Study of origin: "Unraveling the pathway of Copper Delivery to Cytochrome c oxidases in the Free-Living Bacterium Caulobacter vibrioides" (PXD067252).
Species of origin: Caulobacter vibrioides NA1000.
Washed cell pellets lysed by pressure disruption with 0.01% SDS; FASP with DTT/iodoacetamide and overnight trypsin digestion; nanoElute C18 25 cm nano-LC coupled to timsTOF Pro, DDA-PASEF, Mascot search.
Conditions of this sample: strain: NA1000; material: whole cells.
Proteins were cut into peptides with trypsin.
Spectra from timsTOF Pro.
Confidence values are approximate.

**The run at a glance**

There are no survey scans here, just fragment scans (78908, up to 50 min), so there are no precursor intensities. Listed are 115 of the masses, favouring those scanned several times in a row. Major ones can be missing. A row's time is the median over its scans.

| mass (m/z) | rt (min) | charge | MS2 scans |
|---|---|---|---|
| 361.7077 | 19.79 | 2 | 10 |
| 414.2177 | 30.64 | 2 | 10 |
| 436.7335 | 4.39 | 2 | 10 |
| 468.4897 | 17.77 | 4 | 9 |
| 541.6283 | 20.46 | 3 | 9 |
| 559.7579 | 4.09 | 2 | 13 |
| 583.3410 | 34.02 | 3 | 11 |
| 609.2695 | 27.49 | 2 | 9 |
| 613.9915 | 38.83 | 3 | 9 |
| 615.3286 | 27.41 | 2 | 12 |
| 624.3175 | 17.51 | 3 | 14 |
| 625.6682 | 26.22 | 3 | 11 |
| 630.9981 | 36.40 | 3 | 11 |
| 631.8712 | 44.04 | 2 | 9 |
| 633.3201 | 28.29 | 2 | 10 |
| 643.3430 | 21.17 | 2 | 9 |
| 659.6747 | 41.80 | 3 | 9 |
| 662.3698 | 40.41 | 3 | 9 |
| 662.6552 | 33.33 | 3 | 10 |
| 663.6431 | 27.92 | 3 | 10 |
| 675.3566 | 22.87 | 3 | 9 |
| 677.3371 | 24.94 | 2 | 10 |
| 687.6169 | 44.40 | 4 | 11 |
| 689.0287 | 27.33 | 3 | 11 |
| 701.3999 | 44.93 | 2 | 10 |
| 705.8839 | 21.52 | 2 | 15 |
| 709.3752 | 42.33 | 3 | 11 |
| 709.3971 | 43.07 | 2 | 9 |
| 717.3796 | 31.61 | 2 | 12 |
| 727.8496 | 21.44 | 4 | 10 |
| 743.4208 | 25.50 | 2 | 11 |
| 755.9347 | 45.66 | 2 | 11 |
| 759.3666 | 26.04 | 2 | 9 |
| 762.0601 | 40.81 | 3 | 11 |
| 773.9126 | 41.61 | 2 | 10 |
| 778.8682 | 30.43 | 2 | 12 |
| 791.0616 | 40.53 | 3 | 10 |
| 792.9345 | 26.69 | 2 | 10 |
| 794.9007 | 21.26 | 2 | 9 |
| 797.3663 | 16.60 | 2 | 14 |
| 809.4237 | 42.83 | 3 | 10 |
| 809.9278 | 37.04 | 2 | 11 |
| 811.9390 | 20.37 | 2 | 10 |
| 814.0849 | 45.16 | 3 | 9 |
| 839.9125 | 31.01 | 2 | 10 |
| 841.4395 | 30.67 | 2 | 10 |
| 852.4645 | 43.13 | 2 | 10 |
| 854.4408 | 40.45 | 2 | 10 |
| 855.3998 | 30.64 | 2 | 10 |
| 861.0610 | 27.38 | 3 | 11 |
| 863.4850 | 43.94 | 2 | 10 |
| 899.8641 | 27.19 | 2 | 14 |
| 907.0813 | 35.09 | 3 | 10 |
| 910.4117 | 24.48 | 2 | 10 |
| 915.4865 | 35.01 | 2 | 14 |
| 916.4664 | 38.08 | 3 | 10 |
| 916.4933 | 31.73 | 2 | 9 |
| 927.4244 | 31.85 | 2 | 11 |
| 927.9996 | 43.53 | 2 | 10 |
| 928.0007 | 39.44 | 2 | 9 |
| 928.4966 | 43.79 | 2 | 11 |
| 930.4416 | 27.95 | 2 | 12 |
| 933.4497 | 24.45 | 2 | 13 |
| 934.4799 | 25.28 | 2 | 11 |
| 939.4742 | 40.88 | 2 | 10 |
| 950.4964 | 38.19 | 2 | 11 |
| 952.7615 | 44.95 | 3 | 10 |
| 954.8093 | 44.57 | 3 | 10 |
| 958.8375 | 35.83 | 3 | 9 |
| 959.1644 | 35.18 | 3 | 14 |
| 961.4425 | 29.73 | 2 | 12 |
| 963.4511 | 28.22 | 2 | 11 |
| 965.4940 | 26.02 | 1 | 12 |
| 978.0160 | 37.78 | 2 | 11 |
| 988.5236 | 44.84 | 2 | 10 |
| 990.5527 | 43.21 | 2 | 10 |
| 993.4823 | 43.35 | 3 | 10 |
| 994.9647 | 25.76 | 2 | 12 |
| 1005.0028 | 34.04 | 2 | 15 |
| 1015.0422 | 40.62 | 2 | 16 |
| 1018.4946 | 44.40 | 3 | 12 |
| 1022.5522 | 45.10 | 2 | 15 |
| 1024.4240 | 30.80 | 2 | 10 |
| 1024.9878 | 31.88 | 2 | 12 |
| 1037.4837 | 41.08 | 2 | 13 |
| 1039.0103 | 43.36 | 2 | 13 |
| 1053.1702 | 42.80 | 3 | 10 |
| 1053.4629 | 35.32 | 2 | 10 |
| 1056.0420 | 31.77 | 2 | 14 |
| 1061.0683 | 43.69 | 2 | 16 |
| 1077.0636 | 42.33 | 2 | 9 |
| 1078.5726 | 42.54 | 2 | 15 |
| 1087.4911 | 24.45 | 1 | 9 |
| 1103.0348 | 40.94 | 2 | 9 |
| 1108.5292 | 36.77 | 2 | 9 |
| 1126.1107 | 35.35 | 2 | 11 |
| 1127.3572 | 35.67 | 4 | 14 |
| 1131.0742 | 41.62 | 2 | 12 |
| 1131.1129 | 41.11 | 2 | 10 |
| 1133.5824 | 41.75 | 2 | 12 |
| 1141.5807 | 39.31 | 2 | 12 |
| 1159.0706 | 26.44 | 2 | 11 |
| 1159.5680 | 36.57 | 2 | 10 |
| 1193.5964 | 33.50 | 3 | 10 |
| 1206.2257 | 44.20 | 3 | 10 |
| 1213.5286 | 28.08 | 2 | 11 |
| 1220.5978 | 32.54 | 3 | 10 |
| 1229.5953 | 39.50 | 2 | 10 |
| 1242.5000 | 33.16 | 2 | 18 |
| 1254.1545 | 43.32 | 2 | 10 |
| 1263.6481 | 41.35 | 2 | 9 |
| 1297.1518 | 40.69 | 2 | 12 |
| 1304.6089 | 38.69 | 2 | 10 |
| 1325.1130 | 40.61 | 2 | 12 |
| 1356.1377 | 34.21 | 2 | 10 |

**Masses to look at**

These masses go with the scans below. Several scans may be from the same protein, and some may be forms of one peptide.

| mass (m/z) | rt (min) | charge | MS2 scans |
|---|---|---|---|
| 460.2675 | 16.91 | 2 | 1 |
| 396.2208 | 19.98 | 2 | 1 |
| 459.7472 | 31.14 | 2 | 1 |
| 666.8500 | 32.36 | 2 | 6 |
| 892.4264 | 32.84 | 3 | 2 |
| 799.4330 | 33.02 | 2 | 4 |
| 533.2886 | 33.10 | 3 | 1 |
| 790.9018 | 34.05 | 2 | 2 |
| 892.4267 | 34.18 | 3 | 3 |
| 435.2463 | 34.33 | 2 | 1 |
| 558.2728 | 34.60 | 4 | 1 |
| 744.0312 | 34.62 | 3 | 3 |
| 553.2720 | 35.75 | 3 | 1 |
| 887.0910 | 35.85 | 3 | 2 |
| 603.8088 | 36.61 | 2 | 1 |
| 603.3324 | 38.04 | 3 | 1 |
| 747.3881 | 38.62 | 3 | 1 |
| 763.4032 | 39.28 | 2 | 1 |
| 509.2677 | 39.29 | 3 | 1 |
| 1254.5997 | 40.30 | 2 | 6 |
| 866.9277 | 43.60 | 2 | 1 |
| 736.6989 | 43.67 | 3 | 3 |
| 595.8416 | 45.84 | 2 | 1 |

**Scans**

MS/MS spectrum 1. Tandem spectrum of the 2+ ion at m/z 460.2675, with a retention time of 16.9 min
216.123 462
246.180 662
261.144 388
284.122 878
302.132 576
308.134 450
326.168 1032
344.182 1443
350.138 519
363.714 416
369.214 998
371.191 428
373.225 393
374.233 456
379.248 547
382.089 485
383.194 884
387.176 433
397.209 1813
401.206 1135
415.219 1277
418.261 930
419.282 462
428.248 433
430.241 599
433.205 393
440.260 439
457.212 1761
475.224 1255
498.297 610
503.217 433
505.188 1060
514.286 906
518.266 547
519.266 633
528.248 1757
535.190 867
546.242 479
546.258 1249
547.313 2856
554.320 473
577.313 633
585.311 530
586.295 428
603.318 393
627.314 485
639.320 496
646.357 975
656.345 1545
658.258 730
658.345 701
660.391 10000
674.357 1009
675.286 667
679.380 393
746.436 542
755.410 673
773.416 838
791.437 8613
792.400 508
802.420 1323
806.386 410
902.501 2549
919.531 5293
Ranking:
1. KMIETAVK (prob. 99%)
From: 2-dehydro-3-deoxygluconokinase (CCNA_01563, A0A0H3C7R2)
Ion assignments:
246.18 y(2)
284.12 int. ETA-18
302.13 int. ETA
326.17 int. IET-18
344.18 int. IET
373.23 b(3)
401.21 int. ETAV
415.22 int. IETA
418.26 y(4)
475.22 int. MIET
547.31 y(5)
585.31 b(5)-18
586.30 b(5)-17
603.32 b(5)
646.36 a(6)
656.35 b(6)-18
660.39 y(6)
674.36 b(6)
755.41 b(7)-18
773.42 b(7)
791.44 y(7)
919.53 precursor

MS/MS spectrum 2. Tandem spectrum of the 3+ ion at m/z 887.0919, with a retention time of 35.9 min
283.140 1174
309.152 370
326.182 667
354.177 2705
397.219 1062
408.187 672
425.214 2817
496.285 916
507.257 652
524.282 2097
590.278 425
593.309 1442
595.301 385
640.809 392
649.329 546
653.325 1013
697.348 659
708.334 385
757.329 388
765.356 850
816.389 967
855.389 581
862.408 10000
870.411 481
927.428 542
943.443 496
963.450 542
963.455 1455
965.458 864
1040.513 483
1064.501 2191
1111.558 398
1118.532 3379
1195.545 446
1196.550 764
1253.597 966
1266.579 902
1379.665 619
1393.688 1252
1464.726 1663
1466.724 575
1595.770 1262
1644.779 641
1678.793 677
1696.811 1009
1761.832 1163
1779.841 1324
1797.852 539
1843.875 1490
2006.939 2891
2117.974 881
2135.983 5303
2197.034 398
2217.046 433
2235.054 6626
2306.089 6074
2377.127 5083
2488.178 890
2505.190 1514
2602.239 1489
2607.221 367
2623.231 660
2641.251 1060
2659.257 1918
Ranking:
1. GPQAAVEYGAAHGALAMTTPGDTSMVR (prob. 99%)
From: 2-dehydro-3-deoxygluconokinase (CCNA_01563, A0A0H3C7R2)
Ion assignments:
283.14 b(3)
326.18 a(4)
354.18 b(4)
397.22 a(5)
408.19 b(5)-17
425.21 b(5)
496.29 a(6)
507.26 b(6)-17
524.28 b(6)
593.31 y(5)
640.81 b(14)(2+)
653.33 b(7)
697.35 b(15)(2+)
708.33 y(6)
765.36 y(7)
816.39 b(8)
862.41 y(8)
927.43 b(10)-17
963.46 y(9)
1064.50 y(10)
1195.55 y(11)
1266.58 y(12)
1379.67 y(13)
1393.69 b(15)
1464.73 b(16)
1595.77 b(17)
1644.78 y(16)
1678.79 b(18)-18
1696.81 b(18)
1779.84 b(19)-18
1797.85 b(19)
1843.88 y(19)
2006.94 y(20)
2117.97 y(21)-18
2135.98 y(21)
2217.05 y(22)-18
2235.05 y(22)
2306.09 y(23)
2377.13 y(24)
2488.18 y(25)-17
2505.19 y(25)
2602.24 y(26)
2659.26 precursor

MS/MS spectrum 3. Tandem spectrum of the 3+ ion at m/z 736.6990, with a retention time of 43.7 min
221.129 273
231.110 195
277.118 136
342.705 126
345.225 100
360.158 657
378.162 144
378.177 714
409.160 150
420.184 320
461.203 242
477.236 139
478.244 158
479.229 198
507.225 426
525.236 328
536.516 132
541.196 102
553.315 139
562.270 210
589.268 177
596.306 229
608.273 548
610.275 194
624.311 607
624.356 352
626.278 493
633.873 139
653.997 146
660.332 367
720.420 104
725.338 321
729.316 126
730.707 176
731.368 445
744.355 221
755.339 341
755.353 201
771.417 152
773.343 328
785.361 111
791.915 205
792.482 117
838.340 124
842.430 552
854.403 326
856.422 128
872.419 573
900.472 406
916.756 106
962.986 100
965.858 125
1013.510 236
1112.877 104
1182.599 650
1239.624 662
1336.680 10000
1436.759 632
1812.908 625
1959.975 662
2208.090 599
Ranking:
1. FTFETFVPGPANEFAHAVAR (prob. 99%)
From: Chromosomal replication initiator protein DnaA (dnaA, B8GWW5)
Ion assignments:
221.13 a(2)
231.11 b(2)-18
277.12 int. FE
345.23 y(3)
378.18 b(3)-18
477.24 int. ETFV
507.23 b(4)-18
525.24 b(4)
553.32 y(5)
608.27 b(5)-18
624.36 y(6)
626.28 b(5)
654.00 y(18)(3+)
660.33 y(13)-17(2+)
730.71 precursor-18(3+)
755.34 b(6)-18
771.42 y(7)
773.34 b(6)
791.92 y(15)(2+)
842.43 y(16)(2+)
854.40 b(7)-18
872.42 b(7)
900.47 y(8)
1182.60 y(11)
1239.62 y(12)
1336.68 y(13)
1812.91 y(17)
1959.98 y(18)
2208.09 precursor

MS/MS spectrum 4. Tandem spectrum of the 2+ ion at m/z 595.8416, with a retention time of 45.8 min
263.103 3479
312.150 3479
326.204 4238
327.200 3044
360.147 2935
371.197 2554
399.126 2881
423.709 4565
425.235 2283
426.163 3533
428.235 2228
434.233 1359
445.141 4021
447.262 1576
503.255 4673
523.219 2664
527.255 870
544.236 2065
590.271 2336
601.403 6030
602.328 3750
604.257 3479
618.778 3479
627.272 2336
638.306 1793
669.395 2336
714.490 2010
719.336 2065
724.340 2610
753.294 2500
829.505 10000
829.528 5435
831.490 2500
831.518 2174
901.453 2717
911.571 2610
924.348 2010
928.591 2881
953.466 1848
Ranking:
1. DFVDLLTLVR (prob. 90%)
From: Lumazine-bd-2 family protein (CCNA_03069, A0A0H3CBB5)
Ion assignments:
263.10 b(2)
590.27 b(5)
601.40 y(5)
714.49 y(6)
829.51 y(7)
911.57 y(8)-17
928.59 y(8)

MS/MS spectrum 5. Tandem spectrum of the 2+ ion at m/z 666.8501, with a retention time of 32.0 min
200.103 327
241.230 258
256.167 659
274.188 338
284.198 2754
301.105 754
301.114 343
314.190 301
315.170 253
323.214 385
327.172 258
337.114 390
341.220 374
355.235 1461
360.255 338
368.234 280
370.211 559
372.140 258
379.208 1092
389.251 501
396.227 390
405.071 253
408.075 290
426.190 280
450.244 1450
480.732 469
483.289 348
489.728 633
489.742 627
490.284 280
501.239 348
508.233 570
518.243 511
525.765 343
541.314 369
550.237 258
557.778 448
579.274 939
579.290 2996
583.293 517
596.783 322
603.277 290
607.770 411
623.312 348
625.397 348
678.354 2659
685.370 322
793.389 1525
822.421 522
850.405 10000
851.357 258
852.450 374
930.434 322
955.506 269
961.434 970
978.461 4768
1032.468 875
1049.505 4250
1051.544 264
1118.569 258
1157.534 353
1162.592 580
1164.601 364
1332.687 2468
Ranking:
1. VAIAQGDVEAGFR (prob. 99%)
From: Methyltransferase (CCNA_02199, A0A0H3C9T1)
Ion assignments:
200.10 int. AQ
256.17 int. AIA
284.20 b(3)
301.11 int. QGD
355.24 b(4)
370.21 int. IAQG
379.21 y(3)
450.24 y(4)
480.73 y(9)-18(2+)
483.29 b(5)
489.74 y(9)(2+)
579.29 y(5)
678.35 y(6)
793.39 y(7)
850.41 y(8)
961.43 y(9)-17
978.46 y(9)
1032.47 y(10)-17
1049.51 y(10)
1162.59 y(11)
1332.69 precursor

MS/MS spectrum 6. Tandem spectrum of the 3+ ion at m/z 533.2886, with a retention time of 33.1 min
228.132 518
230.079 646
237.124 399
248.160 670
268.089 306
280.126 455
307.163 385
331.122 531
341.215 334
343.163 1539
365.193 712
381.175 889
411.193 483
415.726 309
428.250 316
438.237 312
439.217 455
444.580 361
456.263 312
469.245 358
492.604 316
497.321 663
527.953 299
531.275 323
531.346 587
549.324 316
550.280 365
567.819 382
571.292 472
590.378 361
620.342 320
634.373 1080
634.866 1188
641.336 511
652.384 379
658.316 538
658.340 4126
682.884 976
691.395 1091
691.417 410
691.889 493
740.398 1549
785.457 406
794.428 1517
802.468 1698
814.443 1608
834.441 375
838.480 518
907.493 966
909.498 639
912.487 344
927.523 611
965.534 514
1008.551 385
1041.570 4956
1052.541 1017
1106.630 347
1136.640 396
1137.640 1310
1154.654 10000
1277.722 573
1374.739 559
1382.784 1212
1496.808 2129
Ranking:
1. TDNILNIRPPSETK (prob. 99%)
From: 2-dehydro-3-deoxygluconokinase (CCNA_01563, A0A0H3C7R2)
Ion assignments:
230.08 int. DN
248.16 y(2)
331.12 b(3)
343.16 int. DNI
497.32 int. LNIR
567.82 b(10)(2+)
634.37 y(11)(2+)
658.34 y(6)
682.88 y(12)-17(2+)
691.40 y(12)(2+)
740.40 y(13)-17(2+)
814.44 y(7)
927.52 y(8)
1041.57 y(9)
1136.64 y(10)-18
1137.64 y(10)-17
1154.65 y(10)
1496.81 y(13)

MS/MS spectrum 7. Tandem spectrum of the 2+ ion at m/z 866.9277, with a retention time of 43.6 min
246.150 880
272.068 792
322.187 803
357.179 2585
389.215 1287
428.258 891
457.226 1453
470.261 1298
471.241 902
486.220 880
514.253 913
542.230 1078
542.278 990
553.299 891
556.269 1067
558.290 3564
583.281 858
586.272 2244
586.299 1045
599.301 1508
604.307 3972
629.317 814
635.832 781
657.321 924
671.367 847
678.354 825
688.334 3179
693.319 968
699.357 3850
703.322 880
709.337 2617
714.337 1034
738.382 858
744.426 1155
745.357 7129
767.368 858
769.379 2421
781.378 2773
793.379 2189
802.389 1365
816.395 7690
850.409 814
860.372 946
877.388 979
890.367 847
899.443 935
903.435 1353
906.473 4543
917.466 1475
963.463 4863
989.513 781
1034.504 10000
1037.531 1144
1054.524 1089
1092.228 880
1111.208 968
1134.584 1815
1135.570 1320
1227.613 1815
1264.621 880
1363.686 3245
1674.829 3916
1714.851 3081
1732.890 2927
Ranking:
1. DIIDEIAFAGDNAAAAR (prob. 90%)
From: Lumazine-bd-2 family protein (CCNA_03069, A0A0H3CBB5)
Ion assignments:
457.23 b(4)
586.27 b(5)
688.33 y(7)
699.36 b(6)
745.36 y(8)
816.40 y(9)
899.44 b(8)-18
917.47 b(8)
963.46 y(10)
1034.50 y(11)
Probably mixed in: LENLEVEIDDLQFR, 2+, precursor 866.94. Ions: y(2) 322.19, b(3) 357.18, b(4) 470.26, b(5) 599.30, y(5) 678.35, y(6) 793.38, y(7) 906.47, y(9) 1134.58

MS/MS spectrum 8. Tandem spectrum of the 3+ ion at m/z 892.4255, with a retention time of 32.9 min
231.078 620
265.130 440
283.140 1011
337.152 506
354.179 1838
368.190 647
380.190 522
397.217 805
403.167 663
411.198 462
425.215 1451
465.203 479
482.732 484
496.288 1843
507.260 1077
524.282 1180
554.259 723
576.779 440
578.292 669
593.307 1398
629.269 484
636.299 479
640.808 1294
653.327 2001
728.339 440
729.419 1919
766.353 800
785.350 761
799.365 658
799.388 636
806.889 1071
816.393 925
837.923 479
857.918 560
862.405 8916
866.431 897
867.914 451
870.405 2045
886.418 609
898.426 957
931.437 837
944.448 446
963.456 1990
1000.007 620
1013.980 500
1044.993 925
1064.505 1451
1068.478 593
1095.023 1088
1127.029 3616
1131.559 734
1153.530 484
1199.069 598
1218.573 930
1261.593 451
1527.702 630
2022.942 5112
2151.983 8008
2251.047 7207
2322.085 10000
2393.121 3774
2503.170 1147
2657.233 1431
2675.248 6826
Compared with scan 2, the neutral mass is about 16.00 Da heavier. Shared peaks include that scan's b(6), b(7), b(8), b(14)(2+), y(5), y(8), y(9) and y(10). Shifted by that mass: that scan's y(20) to 2022.94, y(21) to 2151.98, y(22) to 2251.05, y(23) to 2322.09, y(24) to 2393.12.
Ranking:
1. GPQAAVEYGAAHGALAM[Oxidation]TTPGDTSMVR (prob. 99%)
From: 2-dehydro-3-deoxygluconokinase (CCNA_01563, A0A0H3C7R2)
Ion assignments:
265.13 b(3)-18
283.14 b(3)
337.15 b(4)-17
354.18 b(4)
368.19 int. PQAA
397.22 a(5)
425.22 b(5)
496.29 a(6)
507.26 b(6)-17
524.28 b(6)
576.78 b(12)(2+)
593.31 y(5)
636.30 b(7)-17
640.81 b(14)(2+)
653.33 b(7)
799.37 b(8)-17
816.39 b(8)
862.41 y(8)
886.42 precursor-18(3+)
898.43 b(19)-18(2+)
944.45 b(10)
963.46 y(9)
1064.51 y(10)
1218.57 y(12)-64
2022.94 y(20)
2151.98 y(21)
2251.05 y(22)
2322.09 y(23)
2393.12 y(24)
2503.17 y(25)-18
2675.25 precursor

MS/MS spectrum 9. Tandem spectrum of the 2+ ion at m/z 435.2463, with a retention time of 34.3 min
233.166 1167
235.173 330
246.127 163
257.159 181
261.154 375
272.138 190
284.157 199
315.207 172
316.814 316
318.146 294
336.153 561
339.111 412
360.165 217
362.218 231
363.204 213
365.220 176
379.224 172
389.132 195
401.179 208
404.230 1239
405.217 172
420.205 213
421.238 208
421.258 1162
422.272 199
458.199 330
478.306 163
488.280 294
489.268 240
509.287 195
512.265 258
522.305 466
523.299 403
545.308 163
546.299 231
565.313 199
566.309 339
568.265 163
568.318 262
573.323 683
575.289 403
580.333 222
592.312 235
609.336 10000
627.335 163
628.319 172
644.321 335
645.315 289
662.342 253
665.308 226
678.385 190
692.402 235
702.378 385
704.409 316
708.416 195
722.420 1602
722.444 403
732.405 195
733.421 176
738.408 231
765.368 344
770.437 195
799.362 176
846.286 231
Ranking:
1. FLSTFVR (prob. 99%)
From: Chromosomal replication initiator protein DnaA (dnaA, B8GWW5)
Ion assignments:
233.17 a(2)
257.16 y(2)-17
318.15 int. STF-18
336.15 int. STF
404.23 y(3)-17
421.26 y(3)
522.31 y(4)
592.31 y(5)-17
609.34 y(5)
704.41 y(6)-18
722.42 y(6)

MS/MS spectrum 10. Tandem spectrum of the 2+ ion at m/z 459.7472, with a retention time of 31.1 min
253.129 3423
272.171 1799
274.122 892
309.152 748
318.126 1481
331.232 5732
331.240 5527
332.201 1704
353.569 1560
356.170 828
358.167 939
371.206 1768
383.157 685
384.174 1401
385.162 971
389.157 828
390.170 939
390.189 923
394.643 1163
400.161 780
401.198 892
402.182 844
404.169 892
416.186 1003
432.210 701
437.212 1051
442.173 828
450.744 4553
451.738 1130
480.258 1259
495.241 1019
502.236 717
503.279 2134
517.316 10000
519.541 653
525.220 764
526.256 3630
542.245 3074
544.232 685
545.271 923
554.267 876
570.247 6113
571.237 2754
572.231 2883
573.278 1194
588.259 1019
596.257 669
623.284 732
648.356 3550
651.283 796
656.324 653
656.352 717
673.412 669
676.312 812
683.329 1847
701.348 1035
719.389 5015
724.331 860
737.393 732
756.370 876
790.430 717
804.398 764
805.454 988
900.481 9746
Ranking:
1. QAAMWLAK (prob. 99%)
From: Chromosomal replication initiator protein DnaA (dnaA, B8GWW5)
Ion assignments:
253.13 b(3)-18
274.12 int. AAM
318.13 int. MW
331.23 y(3)
371.21 int. WLA
384.17 b(4)-18
402.18 b(4)
450.74 precursor-18(2+)
517.32 y(4)
570.25 b(5)-18
571.24 b(5)-17
588.26 b(5)
648.36 y(5)
683.33 b(6)-18
701.35 b(6)
719.39 y(6)
790.43 y(7)

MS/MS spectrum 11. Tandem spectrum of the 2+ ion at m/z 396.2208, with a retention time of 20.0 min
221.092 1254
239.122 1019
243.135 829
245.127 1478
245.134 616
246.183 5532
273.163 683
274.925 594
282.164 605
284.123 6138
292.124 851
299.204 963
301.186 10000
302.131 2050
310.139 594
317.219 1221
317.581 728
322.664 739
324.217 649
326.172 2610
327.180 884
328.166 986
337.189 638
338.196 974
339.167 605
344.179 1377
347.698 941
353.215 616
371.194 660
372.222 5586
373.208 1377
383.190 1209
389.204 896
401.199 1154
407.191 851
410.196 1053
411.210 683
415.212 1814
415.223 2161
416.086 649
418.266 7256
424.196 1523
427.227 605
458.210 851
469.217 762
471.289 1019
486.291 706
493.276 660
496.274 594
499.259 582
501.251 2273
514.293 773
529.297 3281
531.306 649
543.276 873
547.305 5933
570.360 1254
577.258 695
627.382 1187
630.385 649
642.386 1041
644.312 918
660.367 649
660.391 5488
Compared with scan 1, the neutral mass is about 128.09 Da lighter. Recurring here: scan 1's y(2), y(4), y(5) and y(6). Shifted by that mass: that scan's b(3) to 245.13 (b(2) here).
Ranking:
1. MIETAVK (prob. 99%)
From: 2-dehydro-3-deoxygluconokinase (CCNA_01563, A0A0H3C7R2)
Ion assignments:
245.13 b(2)
246.18 y(2)
317.22 y(3)
418.27 y(4)
529.30 y(5)-18
547.31 y(5)
642.39 y(6)-18
660.39 y(6)

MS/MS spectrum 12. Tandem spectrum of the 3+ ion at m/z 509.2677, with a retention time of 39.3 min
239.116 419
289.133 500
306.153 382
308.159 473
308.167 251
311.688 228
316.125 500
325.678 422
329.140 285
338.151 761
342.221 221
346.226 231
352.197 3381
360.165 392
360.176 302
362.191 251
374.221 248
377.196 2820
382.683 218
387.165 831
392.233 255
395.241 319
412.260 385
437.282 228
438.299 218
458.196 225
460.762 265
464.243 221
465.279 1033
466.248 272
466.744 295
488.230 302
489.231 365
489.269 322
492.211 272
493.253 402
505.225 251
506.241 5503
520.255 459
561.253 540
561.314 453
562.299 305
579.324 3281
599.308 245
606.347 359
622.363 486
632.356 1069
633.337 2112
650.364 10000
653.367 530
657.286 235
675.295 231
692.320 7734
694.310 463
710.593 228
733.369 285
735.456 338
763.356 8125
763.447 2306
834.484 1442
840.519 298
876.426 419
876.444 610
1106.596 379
Ranking:
1. THLLNALAWEAMR (prob. 99%)
From: Chromosomal replication initiator protein DnaA (dnaA, B8GWW5)
Ion assignments:
239.12 b(2)
289.13 y(2)-17
338.15 y(5)-17(2+)
352.20 b(3)
360.17 y(3)-17
377.20 y(3)
387.17 int. AWE
465.28 b(4)
488.23 y(4)-18
506.24 y(4)
561.31 b(5)-18
562.30 b(5)-17
579.32 b(5)
622.36 a(6)
632.36 b(6)-18
633.34 b(6)-17
650.36 b(6)
675.30 y(5)-17
692.32 y(5)
735.46 a(7)
763.36 y(6)
763.45 b(7)
834.48 b(8)
876.44 y(7)

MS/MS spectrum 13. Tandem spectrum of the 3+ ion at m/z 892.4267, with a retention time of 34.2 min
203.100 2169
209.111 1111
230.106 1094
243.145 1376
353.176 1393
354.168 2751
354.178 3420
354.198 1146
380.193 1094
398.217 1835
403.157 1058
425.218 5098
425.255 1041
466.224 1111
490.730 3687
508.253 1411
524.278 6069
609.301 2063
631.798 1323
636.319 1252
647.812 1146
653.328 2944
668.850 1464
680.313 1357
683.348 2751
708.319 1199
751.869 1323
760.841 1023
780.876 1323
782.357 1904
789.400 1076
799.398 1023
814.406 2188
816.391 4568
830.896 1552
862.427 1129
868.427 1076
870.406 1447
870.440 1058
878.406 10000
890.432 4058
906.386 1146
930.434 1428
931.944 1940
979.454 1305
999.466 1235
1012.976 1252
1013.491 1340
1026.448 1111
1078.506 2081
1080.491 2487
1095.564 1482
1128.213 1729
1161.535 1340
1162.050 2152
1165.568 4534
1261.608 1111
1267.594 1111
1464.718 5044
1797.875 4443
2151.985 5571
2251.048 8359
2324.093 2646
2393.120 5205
The same precursor as scan 8. A modification may sit on another residue here, which would move the fragments between the two sites. Recurring here: scan 8's b(4), b(5), b(6), b(7), b(8), y(21), y(22) and y(24).
Ranking:
1. GPQAAVEYGAAHGALAMTTPGDTSM[Oxidation]VR (prob. 99%)
From: 2-dehydro-3-deoxygluconokinase (CCNA_01563, A0A0H3C7R2)
Ion assignments:
354.18 b(4)
425.22 b(5)
508.25 y(4)
524.28 b(6)
609.30 y(5)
631.80 b(14)-18(2+)
653.33 b(7)
814.41 y(8)-64
816.39 b(8)
830.90 y(16)(2+)
878.41 y(8)
890.43 b(19)-18(2+)
930.43 y(19)(2+)
979.45 y(9)
1080.49 y(10)
1161.54 y(23)(2+)
1464.72 b(16)
1797.88 b(19)
2151.99 y(21)
2251.05 y(22)
2393.12 y(24)

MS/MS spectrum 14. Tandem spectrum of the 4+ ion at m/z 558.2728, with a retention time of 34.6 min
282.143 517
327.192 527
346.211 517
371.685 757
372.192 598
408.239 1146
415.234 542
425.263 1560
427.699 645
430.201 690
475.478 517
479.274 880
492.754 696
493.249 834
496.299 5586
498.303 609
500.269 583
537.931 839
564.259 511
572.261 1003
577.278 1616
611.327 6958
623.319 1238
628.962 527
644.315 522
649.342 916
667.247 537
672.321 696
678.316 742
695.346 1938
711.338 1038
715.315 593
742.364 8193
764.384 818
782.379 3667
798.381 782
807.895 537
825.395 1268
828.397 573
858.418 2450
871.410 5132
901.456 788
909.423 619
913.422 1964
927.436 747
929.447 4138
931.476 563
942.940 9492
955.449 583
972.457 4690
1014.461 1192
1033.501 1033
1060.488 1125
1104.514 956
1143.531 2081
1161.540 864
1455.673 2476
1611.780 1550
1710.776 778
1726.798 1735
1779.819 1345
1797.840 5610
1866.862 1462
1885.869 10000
Ranking:
1. VVFSADRPPSAMTEMDAHLR (prob. 99%)
From: Chromosomal replication initiator protein DnaA (dnaA, B8GWW5)
Ion assignments:
282.14 int. PPS
346.21 b(3)
371.69 y(6)(2+)
408.24 y(3)-17
415.23 b(4)-18
425.26 y(3)
427.70 y(7)-17(2+)
479.27 y(4)-17
496.30 y(4)
537.93 y(14)(3+)
611.33 y(5)
628.96 y(17)(3+)
742.36 y(6)
871.41 y(7)
942.94 y(17)(2+)
972.46 y(8)
1455.67 y(13)
1611.78 y(14)
1726.80 y(15)
1779.82 y(16)-18
1797.84 y(16)
1866.86 y(17)-18

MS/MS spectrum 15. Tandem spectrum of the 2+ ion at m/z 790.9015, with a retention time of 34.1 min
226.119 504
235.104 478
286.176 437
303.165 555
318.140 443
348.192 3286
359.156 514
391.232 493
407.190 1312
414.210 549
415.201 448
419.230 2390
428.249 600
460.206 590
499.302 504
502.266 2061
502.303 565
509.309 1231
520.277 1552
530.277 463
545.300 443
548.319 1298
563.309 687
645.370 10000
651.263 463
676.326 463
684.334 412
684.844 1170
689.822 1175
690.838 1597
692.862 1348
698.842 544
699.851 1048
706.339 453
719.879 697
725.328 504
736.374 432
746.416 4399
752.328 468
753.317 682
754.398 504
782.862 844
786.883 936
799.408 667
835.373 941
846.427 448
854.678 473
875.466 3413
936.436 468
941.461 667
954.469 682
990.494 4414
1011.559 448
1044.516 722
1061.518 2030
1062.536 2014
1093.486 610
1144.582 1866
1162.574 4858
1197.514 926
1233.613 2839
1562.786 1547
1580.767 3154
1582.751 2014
Ranking:
1. AIYATADETPPLYR (prob. 99%)
From: Lumazine-bd-2 family protein (CCNA_03069, A0A0H3CBB5)
Ion assignments:
348.19 b(3)
359.16 int. ATAD
391.23 a(4)
407.19 int. YATA
419.23 b(4)
502.27 b(5)-18
520.28 b(5)
548.32 y(4)
645.37 y(5)
698.84 y(12)(2+)
706.34 b(7)
746.42 y(6)
835.37 b(8)
875.47 y(7)
936.44 b(9)
990.49 y(8)
1044.52 y(9)-17
1061.52 y(9)
1162.57 y(10)
1233.61 y(11)

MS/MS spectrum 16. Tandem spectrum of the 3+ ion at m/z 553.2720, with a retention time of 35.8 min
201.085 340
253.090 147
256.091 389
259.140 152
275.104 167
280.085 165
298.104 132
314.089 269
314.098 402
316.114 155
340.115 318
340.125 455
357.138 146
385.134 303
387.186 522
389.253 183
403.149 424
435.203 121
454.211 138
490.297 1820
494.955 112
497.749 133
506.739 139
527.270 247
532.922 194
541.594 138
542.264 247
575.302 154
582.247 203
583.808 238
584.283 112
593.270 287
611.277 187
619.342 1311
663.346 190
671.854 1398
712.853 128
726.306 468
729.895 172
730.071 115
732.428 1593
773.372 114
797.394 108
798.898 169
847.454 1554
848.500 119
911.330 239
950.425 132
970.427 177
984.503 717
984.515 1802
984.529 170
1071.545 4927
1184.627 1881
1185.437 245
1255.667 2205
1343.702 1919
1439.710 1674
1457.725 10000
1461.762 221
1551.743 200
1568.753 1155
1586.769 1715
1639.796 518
Ranking:
1. AEDSALSHDLETLTR (prob. 99%)
From: Chromosomal replication initiator protein DnaA (dnaA, B8GWW5)
Ion assignments:
201.09 b(2)
259.14 y(2)-17
298.10 b(3)-18
316.11 b(3)
340.13 int. SHD
385.13 b(4)-18
387.19 int. DSAL
389.25 y(3)
403.15 b(4)
490.30 y(4)
527.27 y(9)-18(2+)
583.81 y(10)-18(2+)
619.34 y(5)
663.35 y(12)-17(2+)
671.85 y(12)(2+)
732.43 y(6)
847.45 y(7)
984.52 y(8)
1071.55 y(9)
1184.63 y(10)
1255.67 y(11)
1439.71 y(13)-18
1457.73 y(13)
1568.75 y(14)-18
1586.77 y(14)

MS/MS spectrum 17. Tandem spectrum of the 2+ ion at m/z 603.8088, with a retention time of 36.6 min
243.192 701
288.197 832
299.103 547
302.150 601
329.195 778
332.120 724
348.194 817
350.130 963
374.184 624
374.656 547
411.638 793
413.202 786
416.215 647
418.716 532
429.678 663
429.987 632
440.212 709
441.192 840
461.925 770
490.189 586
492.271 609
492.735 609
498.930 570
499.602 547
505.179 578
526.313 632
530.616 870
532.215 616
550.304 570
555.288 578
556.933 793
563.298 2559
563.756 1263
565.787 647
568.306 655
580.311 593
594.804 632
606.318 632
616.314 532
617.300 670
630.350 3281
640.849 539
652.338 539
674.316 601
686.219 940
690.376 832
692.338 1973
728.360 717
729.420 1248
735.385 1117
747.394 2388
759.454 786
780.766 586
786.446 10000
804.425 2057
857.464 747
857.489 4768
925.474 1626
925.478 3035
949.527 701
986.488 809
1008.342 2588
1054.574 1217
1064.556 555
Ranking:
1. SDFAGVQDVLR (prob. 90%)
From: Lumazine-bd-2 family protein (CCNA_03069, A0A0H3CBB5)
Ion assignments:
288.20 y(2)
332.12 b(3)-18
350.13 b(3)
594.80 precursor-18(2+)
630.35 y(5)
729.42 y(6)
786.45 y(7)
857.49 y(8)

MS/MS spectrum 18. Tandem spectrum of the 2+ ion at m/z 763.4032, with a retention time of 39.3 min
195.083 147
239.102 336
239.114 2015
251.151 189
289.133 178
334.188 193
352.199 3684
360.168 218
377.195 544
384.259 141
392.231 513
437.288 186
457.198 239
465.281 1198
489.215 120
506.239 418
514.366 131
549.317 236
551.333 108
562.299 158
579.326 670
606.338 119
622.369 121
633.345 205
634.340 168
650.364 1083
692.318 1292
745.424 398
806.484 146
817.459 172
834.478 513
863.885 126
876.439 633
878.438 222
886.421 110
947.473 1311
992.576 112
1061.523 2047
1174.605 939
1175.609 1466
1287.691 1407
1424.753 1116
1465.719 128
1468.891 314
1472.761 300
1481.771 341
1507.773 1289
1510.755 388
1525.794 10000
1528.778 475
The same neutral mass as scan 12, in a different charge state and at about the same time. Recurring here: scan 12's b(4), b(5), b(6), b(8), y(3), y(4), y(5) and y(7).
Ranking:
1. THLLNALAWEAMR (prob. 99%)
From: Chromosomal replication initiator protein DnaA (dnaA, B8GWW5)
Ion assignments:
239.11 b(2)
251.15 int. HL
289.13 y(2)-17
334.19 b(3)-18
352.20 b(3)
360.17 y(3)-17
377.20 y(3)
437.29 a(4)
465.28 b(4)
489.22 y(4)-17
506.24 y(4)
551.33 a(5)
562.30 b(5)-17
579.33 b(5)
622.37 a(6)
633.35 b(6)-17
650.36 b(6)
692.32 y(5)
745.42 b(7)-18
806.48 a(8)
817.46 b(8)-17
834.48 b(8)
876.44 y(7)
947.47 y(8)
1061.52 y(9)
1174.61 y(10)
1287.69 y(11)
1424.75 y(12)
1525.79 precursor

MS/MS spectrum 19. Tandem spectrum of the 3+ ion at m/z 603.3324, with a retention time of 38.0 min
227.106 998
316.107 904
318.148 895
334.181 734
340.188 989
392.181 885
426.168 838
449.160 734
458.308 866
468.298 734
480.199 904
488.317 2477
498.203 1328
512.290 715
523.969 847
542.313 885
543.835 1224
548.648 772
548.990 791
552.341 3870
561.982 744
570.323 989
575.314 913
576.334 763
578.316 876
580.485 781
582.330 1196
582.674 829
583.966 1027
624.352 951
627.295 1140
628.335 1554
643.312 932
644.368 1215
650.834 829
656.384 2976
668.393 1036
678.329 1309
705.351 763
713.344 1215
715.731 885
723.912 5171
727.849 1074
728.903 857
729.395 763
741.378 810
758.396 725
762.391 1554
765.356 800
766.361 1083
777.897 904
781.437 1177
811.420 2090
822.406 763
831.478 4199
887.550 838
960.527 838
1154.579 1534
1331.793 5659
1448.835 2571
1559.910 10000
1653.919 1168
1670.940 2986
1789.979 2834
Ranking:
1. M[Oxidation]TLDEVQAILRPHLR (prob. 90%)
From: Chromosomal replication initiator protein DnaA (dnaA, B8GWW5)
Ion assignments:
334.18 a(3)
488.32 y(8)(2+)
543.84 y(9)-17(2+)
552.34 y(9)(2+)
723.91 y(12)(2+)
887.55 y(7)-17
1331.79 y(11)
1559.91 y(13)

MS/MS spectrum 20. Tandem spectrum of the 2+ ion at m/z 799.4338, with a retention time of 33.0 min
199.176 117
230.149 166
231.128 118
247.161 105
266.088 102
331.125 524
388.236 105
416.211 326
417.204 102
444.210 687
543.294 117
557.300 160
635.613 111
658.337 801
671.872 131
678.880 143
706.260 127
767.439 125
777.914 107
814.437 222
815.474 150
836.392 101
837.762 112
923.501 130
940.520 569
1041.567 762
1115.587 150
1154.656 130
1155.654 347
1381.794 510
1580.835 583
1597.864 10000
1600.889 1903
The same neutral mass as scan 6, at another charge and at about the same time. Shared peaks include scan 6's b(3), y(6), y(7), y(9) and y(10).
Ranking:
1. TDNILNIRPPSETK (prob. 90%)
From: 2-dehydro-3-deoxygluconokinase (CCNA_01563, A0A0H3C7R2)
Ion assignments:
230.15 y(2)-18
331.13 b(3)
444.21 b(4)
557.30 b(5)
658.34 y(6)
814.44 y(7)
923.50 b(8)-17
940.52 b(8)
1041.57 y(9)
1154.66 y(10)
1381.79 y(12)
1597.86 precursor

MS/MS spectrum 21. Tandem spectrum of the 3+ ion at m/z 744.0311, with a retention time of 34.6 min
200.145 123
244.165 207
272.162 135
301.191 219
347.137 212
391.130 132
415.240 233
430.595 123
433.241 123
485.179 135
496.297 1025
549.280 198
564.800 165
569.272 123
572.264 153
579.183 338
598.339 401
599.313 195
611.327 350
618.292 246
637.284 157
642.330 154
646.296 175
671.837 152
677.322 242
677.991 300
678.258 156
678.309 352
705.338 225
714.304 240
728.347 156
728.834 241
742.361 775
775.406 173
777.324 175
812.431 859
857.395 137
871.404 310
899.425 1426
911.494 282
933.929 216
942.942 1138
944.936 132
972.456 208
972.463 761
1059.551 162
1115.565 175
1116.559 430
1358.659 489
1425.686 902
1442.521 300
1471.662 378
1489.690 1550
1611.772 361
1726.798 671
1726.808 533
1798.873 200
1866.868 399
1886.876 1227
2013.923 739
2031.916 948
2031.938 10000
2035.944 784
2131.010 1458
Same neutral mass as scan 14, at another charge and at about the same time. Shared peaks include scan 14's y(4), y(5), y(6), y(7), y(8), y(14), y(15) and y(17)(2+).
Ranking:
1. VVFSADRPPSAMTEMDAHLR (prob. 99%)
From: Chromosomal replication initiator protein DnaA (dnaA, B8GWW5)
Ion assignments:
415.24 b(4)-18
433.24 b(4)
496.30 y(4)
611.33 y(5)
671.84 b(13)-17(2+)
728.35 y(13)(2+)
742.36 y(6)
775.41 b(7)
871.40 y(7)
899.43 y(16)(2+)
933.93 y(17)-18(2+)
942.94 y(17)(2+)
972.46 y(8)
1471.66 b(14)-17
1611.77 y(14)
1726.80 y(15)
1866.87 y(17)-18
2013.92 y(18)-18
2031.94 y(18)
2131.01 y(19)

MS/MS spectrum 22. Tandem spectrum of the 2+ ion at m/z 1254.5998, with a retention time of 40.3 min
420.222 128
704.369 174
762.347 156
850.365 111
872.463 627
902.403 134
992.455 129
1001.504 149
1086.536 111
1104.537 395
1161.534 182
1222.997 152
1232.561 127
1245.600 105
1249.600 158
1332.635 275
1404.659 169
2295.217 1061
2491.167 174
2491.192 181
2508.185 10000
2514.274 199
Ranking:
1. GGVASQDFSAAIATAC[Carbamidomethyl]EPAANVWSK (prob. 90%)
From: Chromosomal replication initiator protein DnaA (dnaA, B8GWW5)
Ion assignments:
420.22 y(3)
704.37 y(6)
762.35 b(8)
872.46 y(8)
902.40 b(10)-18
1001.50 y(9)
1086.54 b(12)-18
1104.54 b(12)
1161.53 y(10)
1232.56 y(11)
1245.60 precursor-18(2+)
1404.66 y(13)
2508.19 precursor

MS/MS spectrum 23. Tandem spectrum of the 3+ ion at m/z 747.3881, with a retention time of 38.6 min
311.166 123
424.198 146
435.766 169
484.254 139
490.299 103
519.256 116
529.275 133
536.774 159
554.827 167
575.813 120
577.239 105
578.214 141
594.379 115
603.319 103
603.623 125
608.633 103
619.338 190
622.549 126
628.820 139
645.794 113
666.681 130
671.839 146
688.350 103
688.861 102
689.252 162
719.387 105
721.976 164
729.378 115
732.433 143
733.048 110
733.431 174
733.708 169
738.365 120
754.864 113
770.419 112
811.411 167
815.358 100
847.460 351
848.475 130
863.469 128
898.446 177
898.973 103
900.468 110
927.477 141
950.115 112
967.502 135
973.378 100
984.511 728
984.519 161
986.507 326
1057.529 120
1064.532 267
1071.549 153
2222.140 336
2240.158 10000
Against scan 16, the neutral mass is about 582.35 Da heavier. The peaks in common include scan 16's y(4), y(5), y(6), y(7), y(8), y(9) and y(12)(2+). Moved by the same mass: that scan's b(3) to 898.45 (b(8) here).
Ranking:
1. IEALRAEDSALSHDLETLTR (prob. 90%)
From: Chromosomal replication initiator protein DnaA (dnaA, B8GWW5)
Ion assignments:
484.25 b(9)-18(2+)
490.30 y(4)
619.34 y(5)
628.82 b(12)(2+)
666.68 y(18)(3+)
671.84 y(12)(2+)
688.35 b(13)-18(2+)
729.38 y(13)(2+)
732.43 y(6)
754.86 b(14)(2+)
811.41 b(15)(2+)
847.46 y(7)
898.45 b(8)
967.50 b(9)-18
984.51 y(8)
1071.55 y(9)
2240.16 precursor

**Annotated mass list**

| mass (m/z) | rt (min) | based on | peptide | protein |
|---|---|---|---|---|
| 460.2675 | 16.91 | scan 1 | KMIETAVK | 2-dehydro-3-deoxygluconokinase (A0A0H3C7R2) |
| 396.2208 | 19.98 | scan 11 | MIETAVK | 2-dehydro-3-deoxygluconokinase (A0A0H3C7R2) |
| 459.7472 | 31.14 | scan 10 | QAAMWLAK | dnaA |
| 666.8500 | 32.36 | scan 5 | VAIAQGDVEAGFR | Methyltransferase (A0A0H3C9T1) |
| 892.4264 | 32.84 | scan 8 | GPQAAVEYGAAHGALAM[Oxidation]TTPGDTSMVR | 2-dehydro-3-deoxygluconokinase (A0A0H3C7R2) |
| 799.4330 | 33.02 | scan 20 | TDNILNIRPPSETK | 2-dehydro-3-deoxygluconokinase (A0A0H3C7R2) |
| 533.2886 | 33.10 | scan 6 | TDNILNIRPPSETK | 2-dehydro-3-deoxygluconokinase (A0A0H3C7R2) |
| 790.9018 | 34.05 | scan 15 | AIYATADETPPLYR | Lumazine-bd-2 family protein (A0A0H3CBB5) |
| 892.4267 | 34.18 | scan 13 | GPQAAVEYGAAHGALAMTTPGDTSM[Oxidation]VR | 2-dehydro-3-deoxygluconokinase (A0A0H3C7R2) |
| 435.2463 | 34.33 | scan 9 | FLSTFVR | dnaA |
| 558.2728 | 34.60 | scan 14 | VVFSADRPPSAMTEMDAHLR | dnaA |
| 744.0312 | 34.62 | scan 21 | VVFSADRPPSAMTEMDAHLR | dnaA |
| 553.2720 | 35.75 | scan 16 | AEDSALSHDLETLTR | dnaA |
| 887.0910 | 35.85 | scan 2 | GPQAAVEYGAAHGALAMTTPGDTSMVR | 2-dehydro-3-deoxygluconokinase (A0A0H3C7R2) |
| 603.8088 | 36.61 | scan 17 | SDFAGVQDVLR | Lumazine-bd-2 family protein (A0A0H3CBB5) |
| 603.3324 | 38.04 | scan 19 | M[Oxidation]TLDEVQAILRPHLR | dnaA |
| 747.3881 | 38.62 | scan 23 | IEALRAEDSALSHDLETLTR | dnaA |
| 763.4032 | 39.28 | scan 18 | THLLNALAWEAMR | dnaA |
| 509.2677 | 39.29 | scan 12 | THLLNALAWEAMR | dnaA |
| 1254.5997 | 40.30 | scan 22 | GGVASQDFSAAIATAC[Carbamidomethyl]EPAANVWSK | dnaA |
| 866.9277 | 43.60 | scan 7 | DIIDEIAFAGDNAAAAR | Lumazine-bd-2 family protein (A0A0H3CBB5) |
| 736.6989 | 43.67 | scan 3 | FTFETFVPGPANEFAHAVAR | dnaA |
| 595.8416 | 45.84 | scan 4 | DFVDLLTLVR | Lumazine-bd-2 family protein (A0A0H3CBB5) |

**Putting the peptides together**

- Scans 1, 2, 6, 8, 11, 13 and 20: 4 peptides of 2-dehydro-3-deoxygluconokinase (CCNA_01563, A0A0H3C7R2). These scans cover residues 2-15, 251-258 and 325-351 of its 368 residues.
- Scans 3, 9, 10, 12, 14, 16, 18, 19, 21, 22 and 23: 9 peptides of Chromosomal replication initiator protein DnaA (dnaA, B8GWW5). These scans cover residues 5-29, 153-172, 196-208, 223-229, 281-300, 377-391, 431-438 and 467-486 of its 490 residues.
- Scans 4, 7, 15 and 17: 4 peptides of Lumazine-bd-2 family protein (CCNA_03069, A0A0H3CBB5). These scans cover residues 2-12, 34-47, 71-87 and 96-105 of its 123 residues.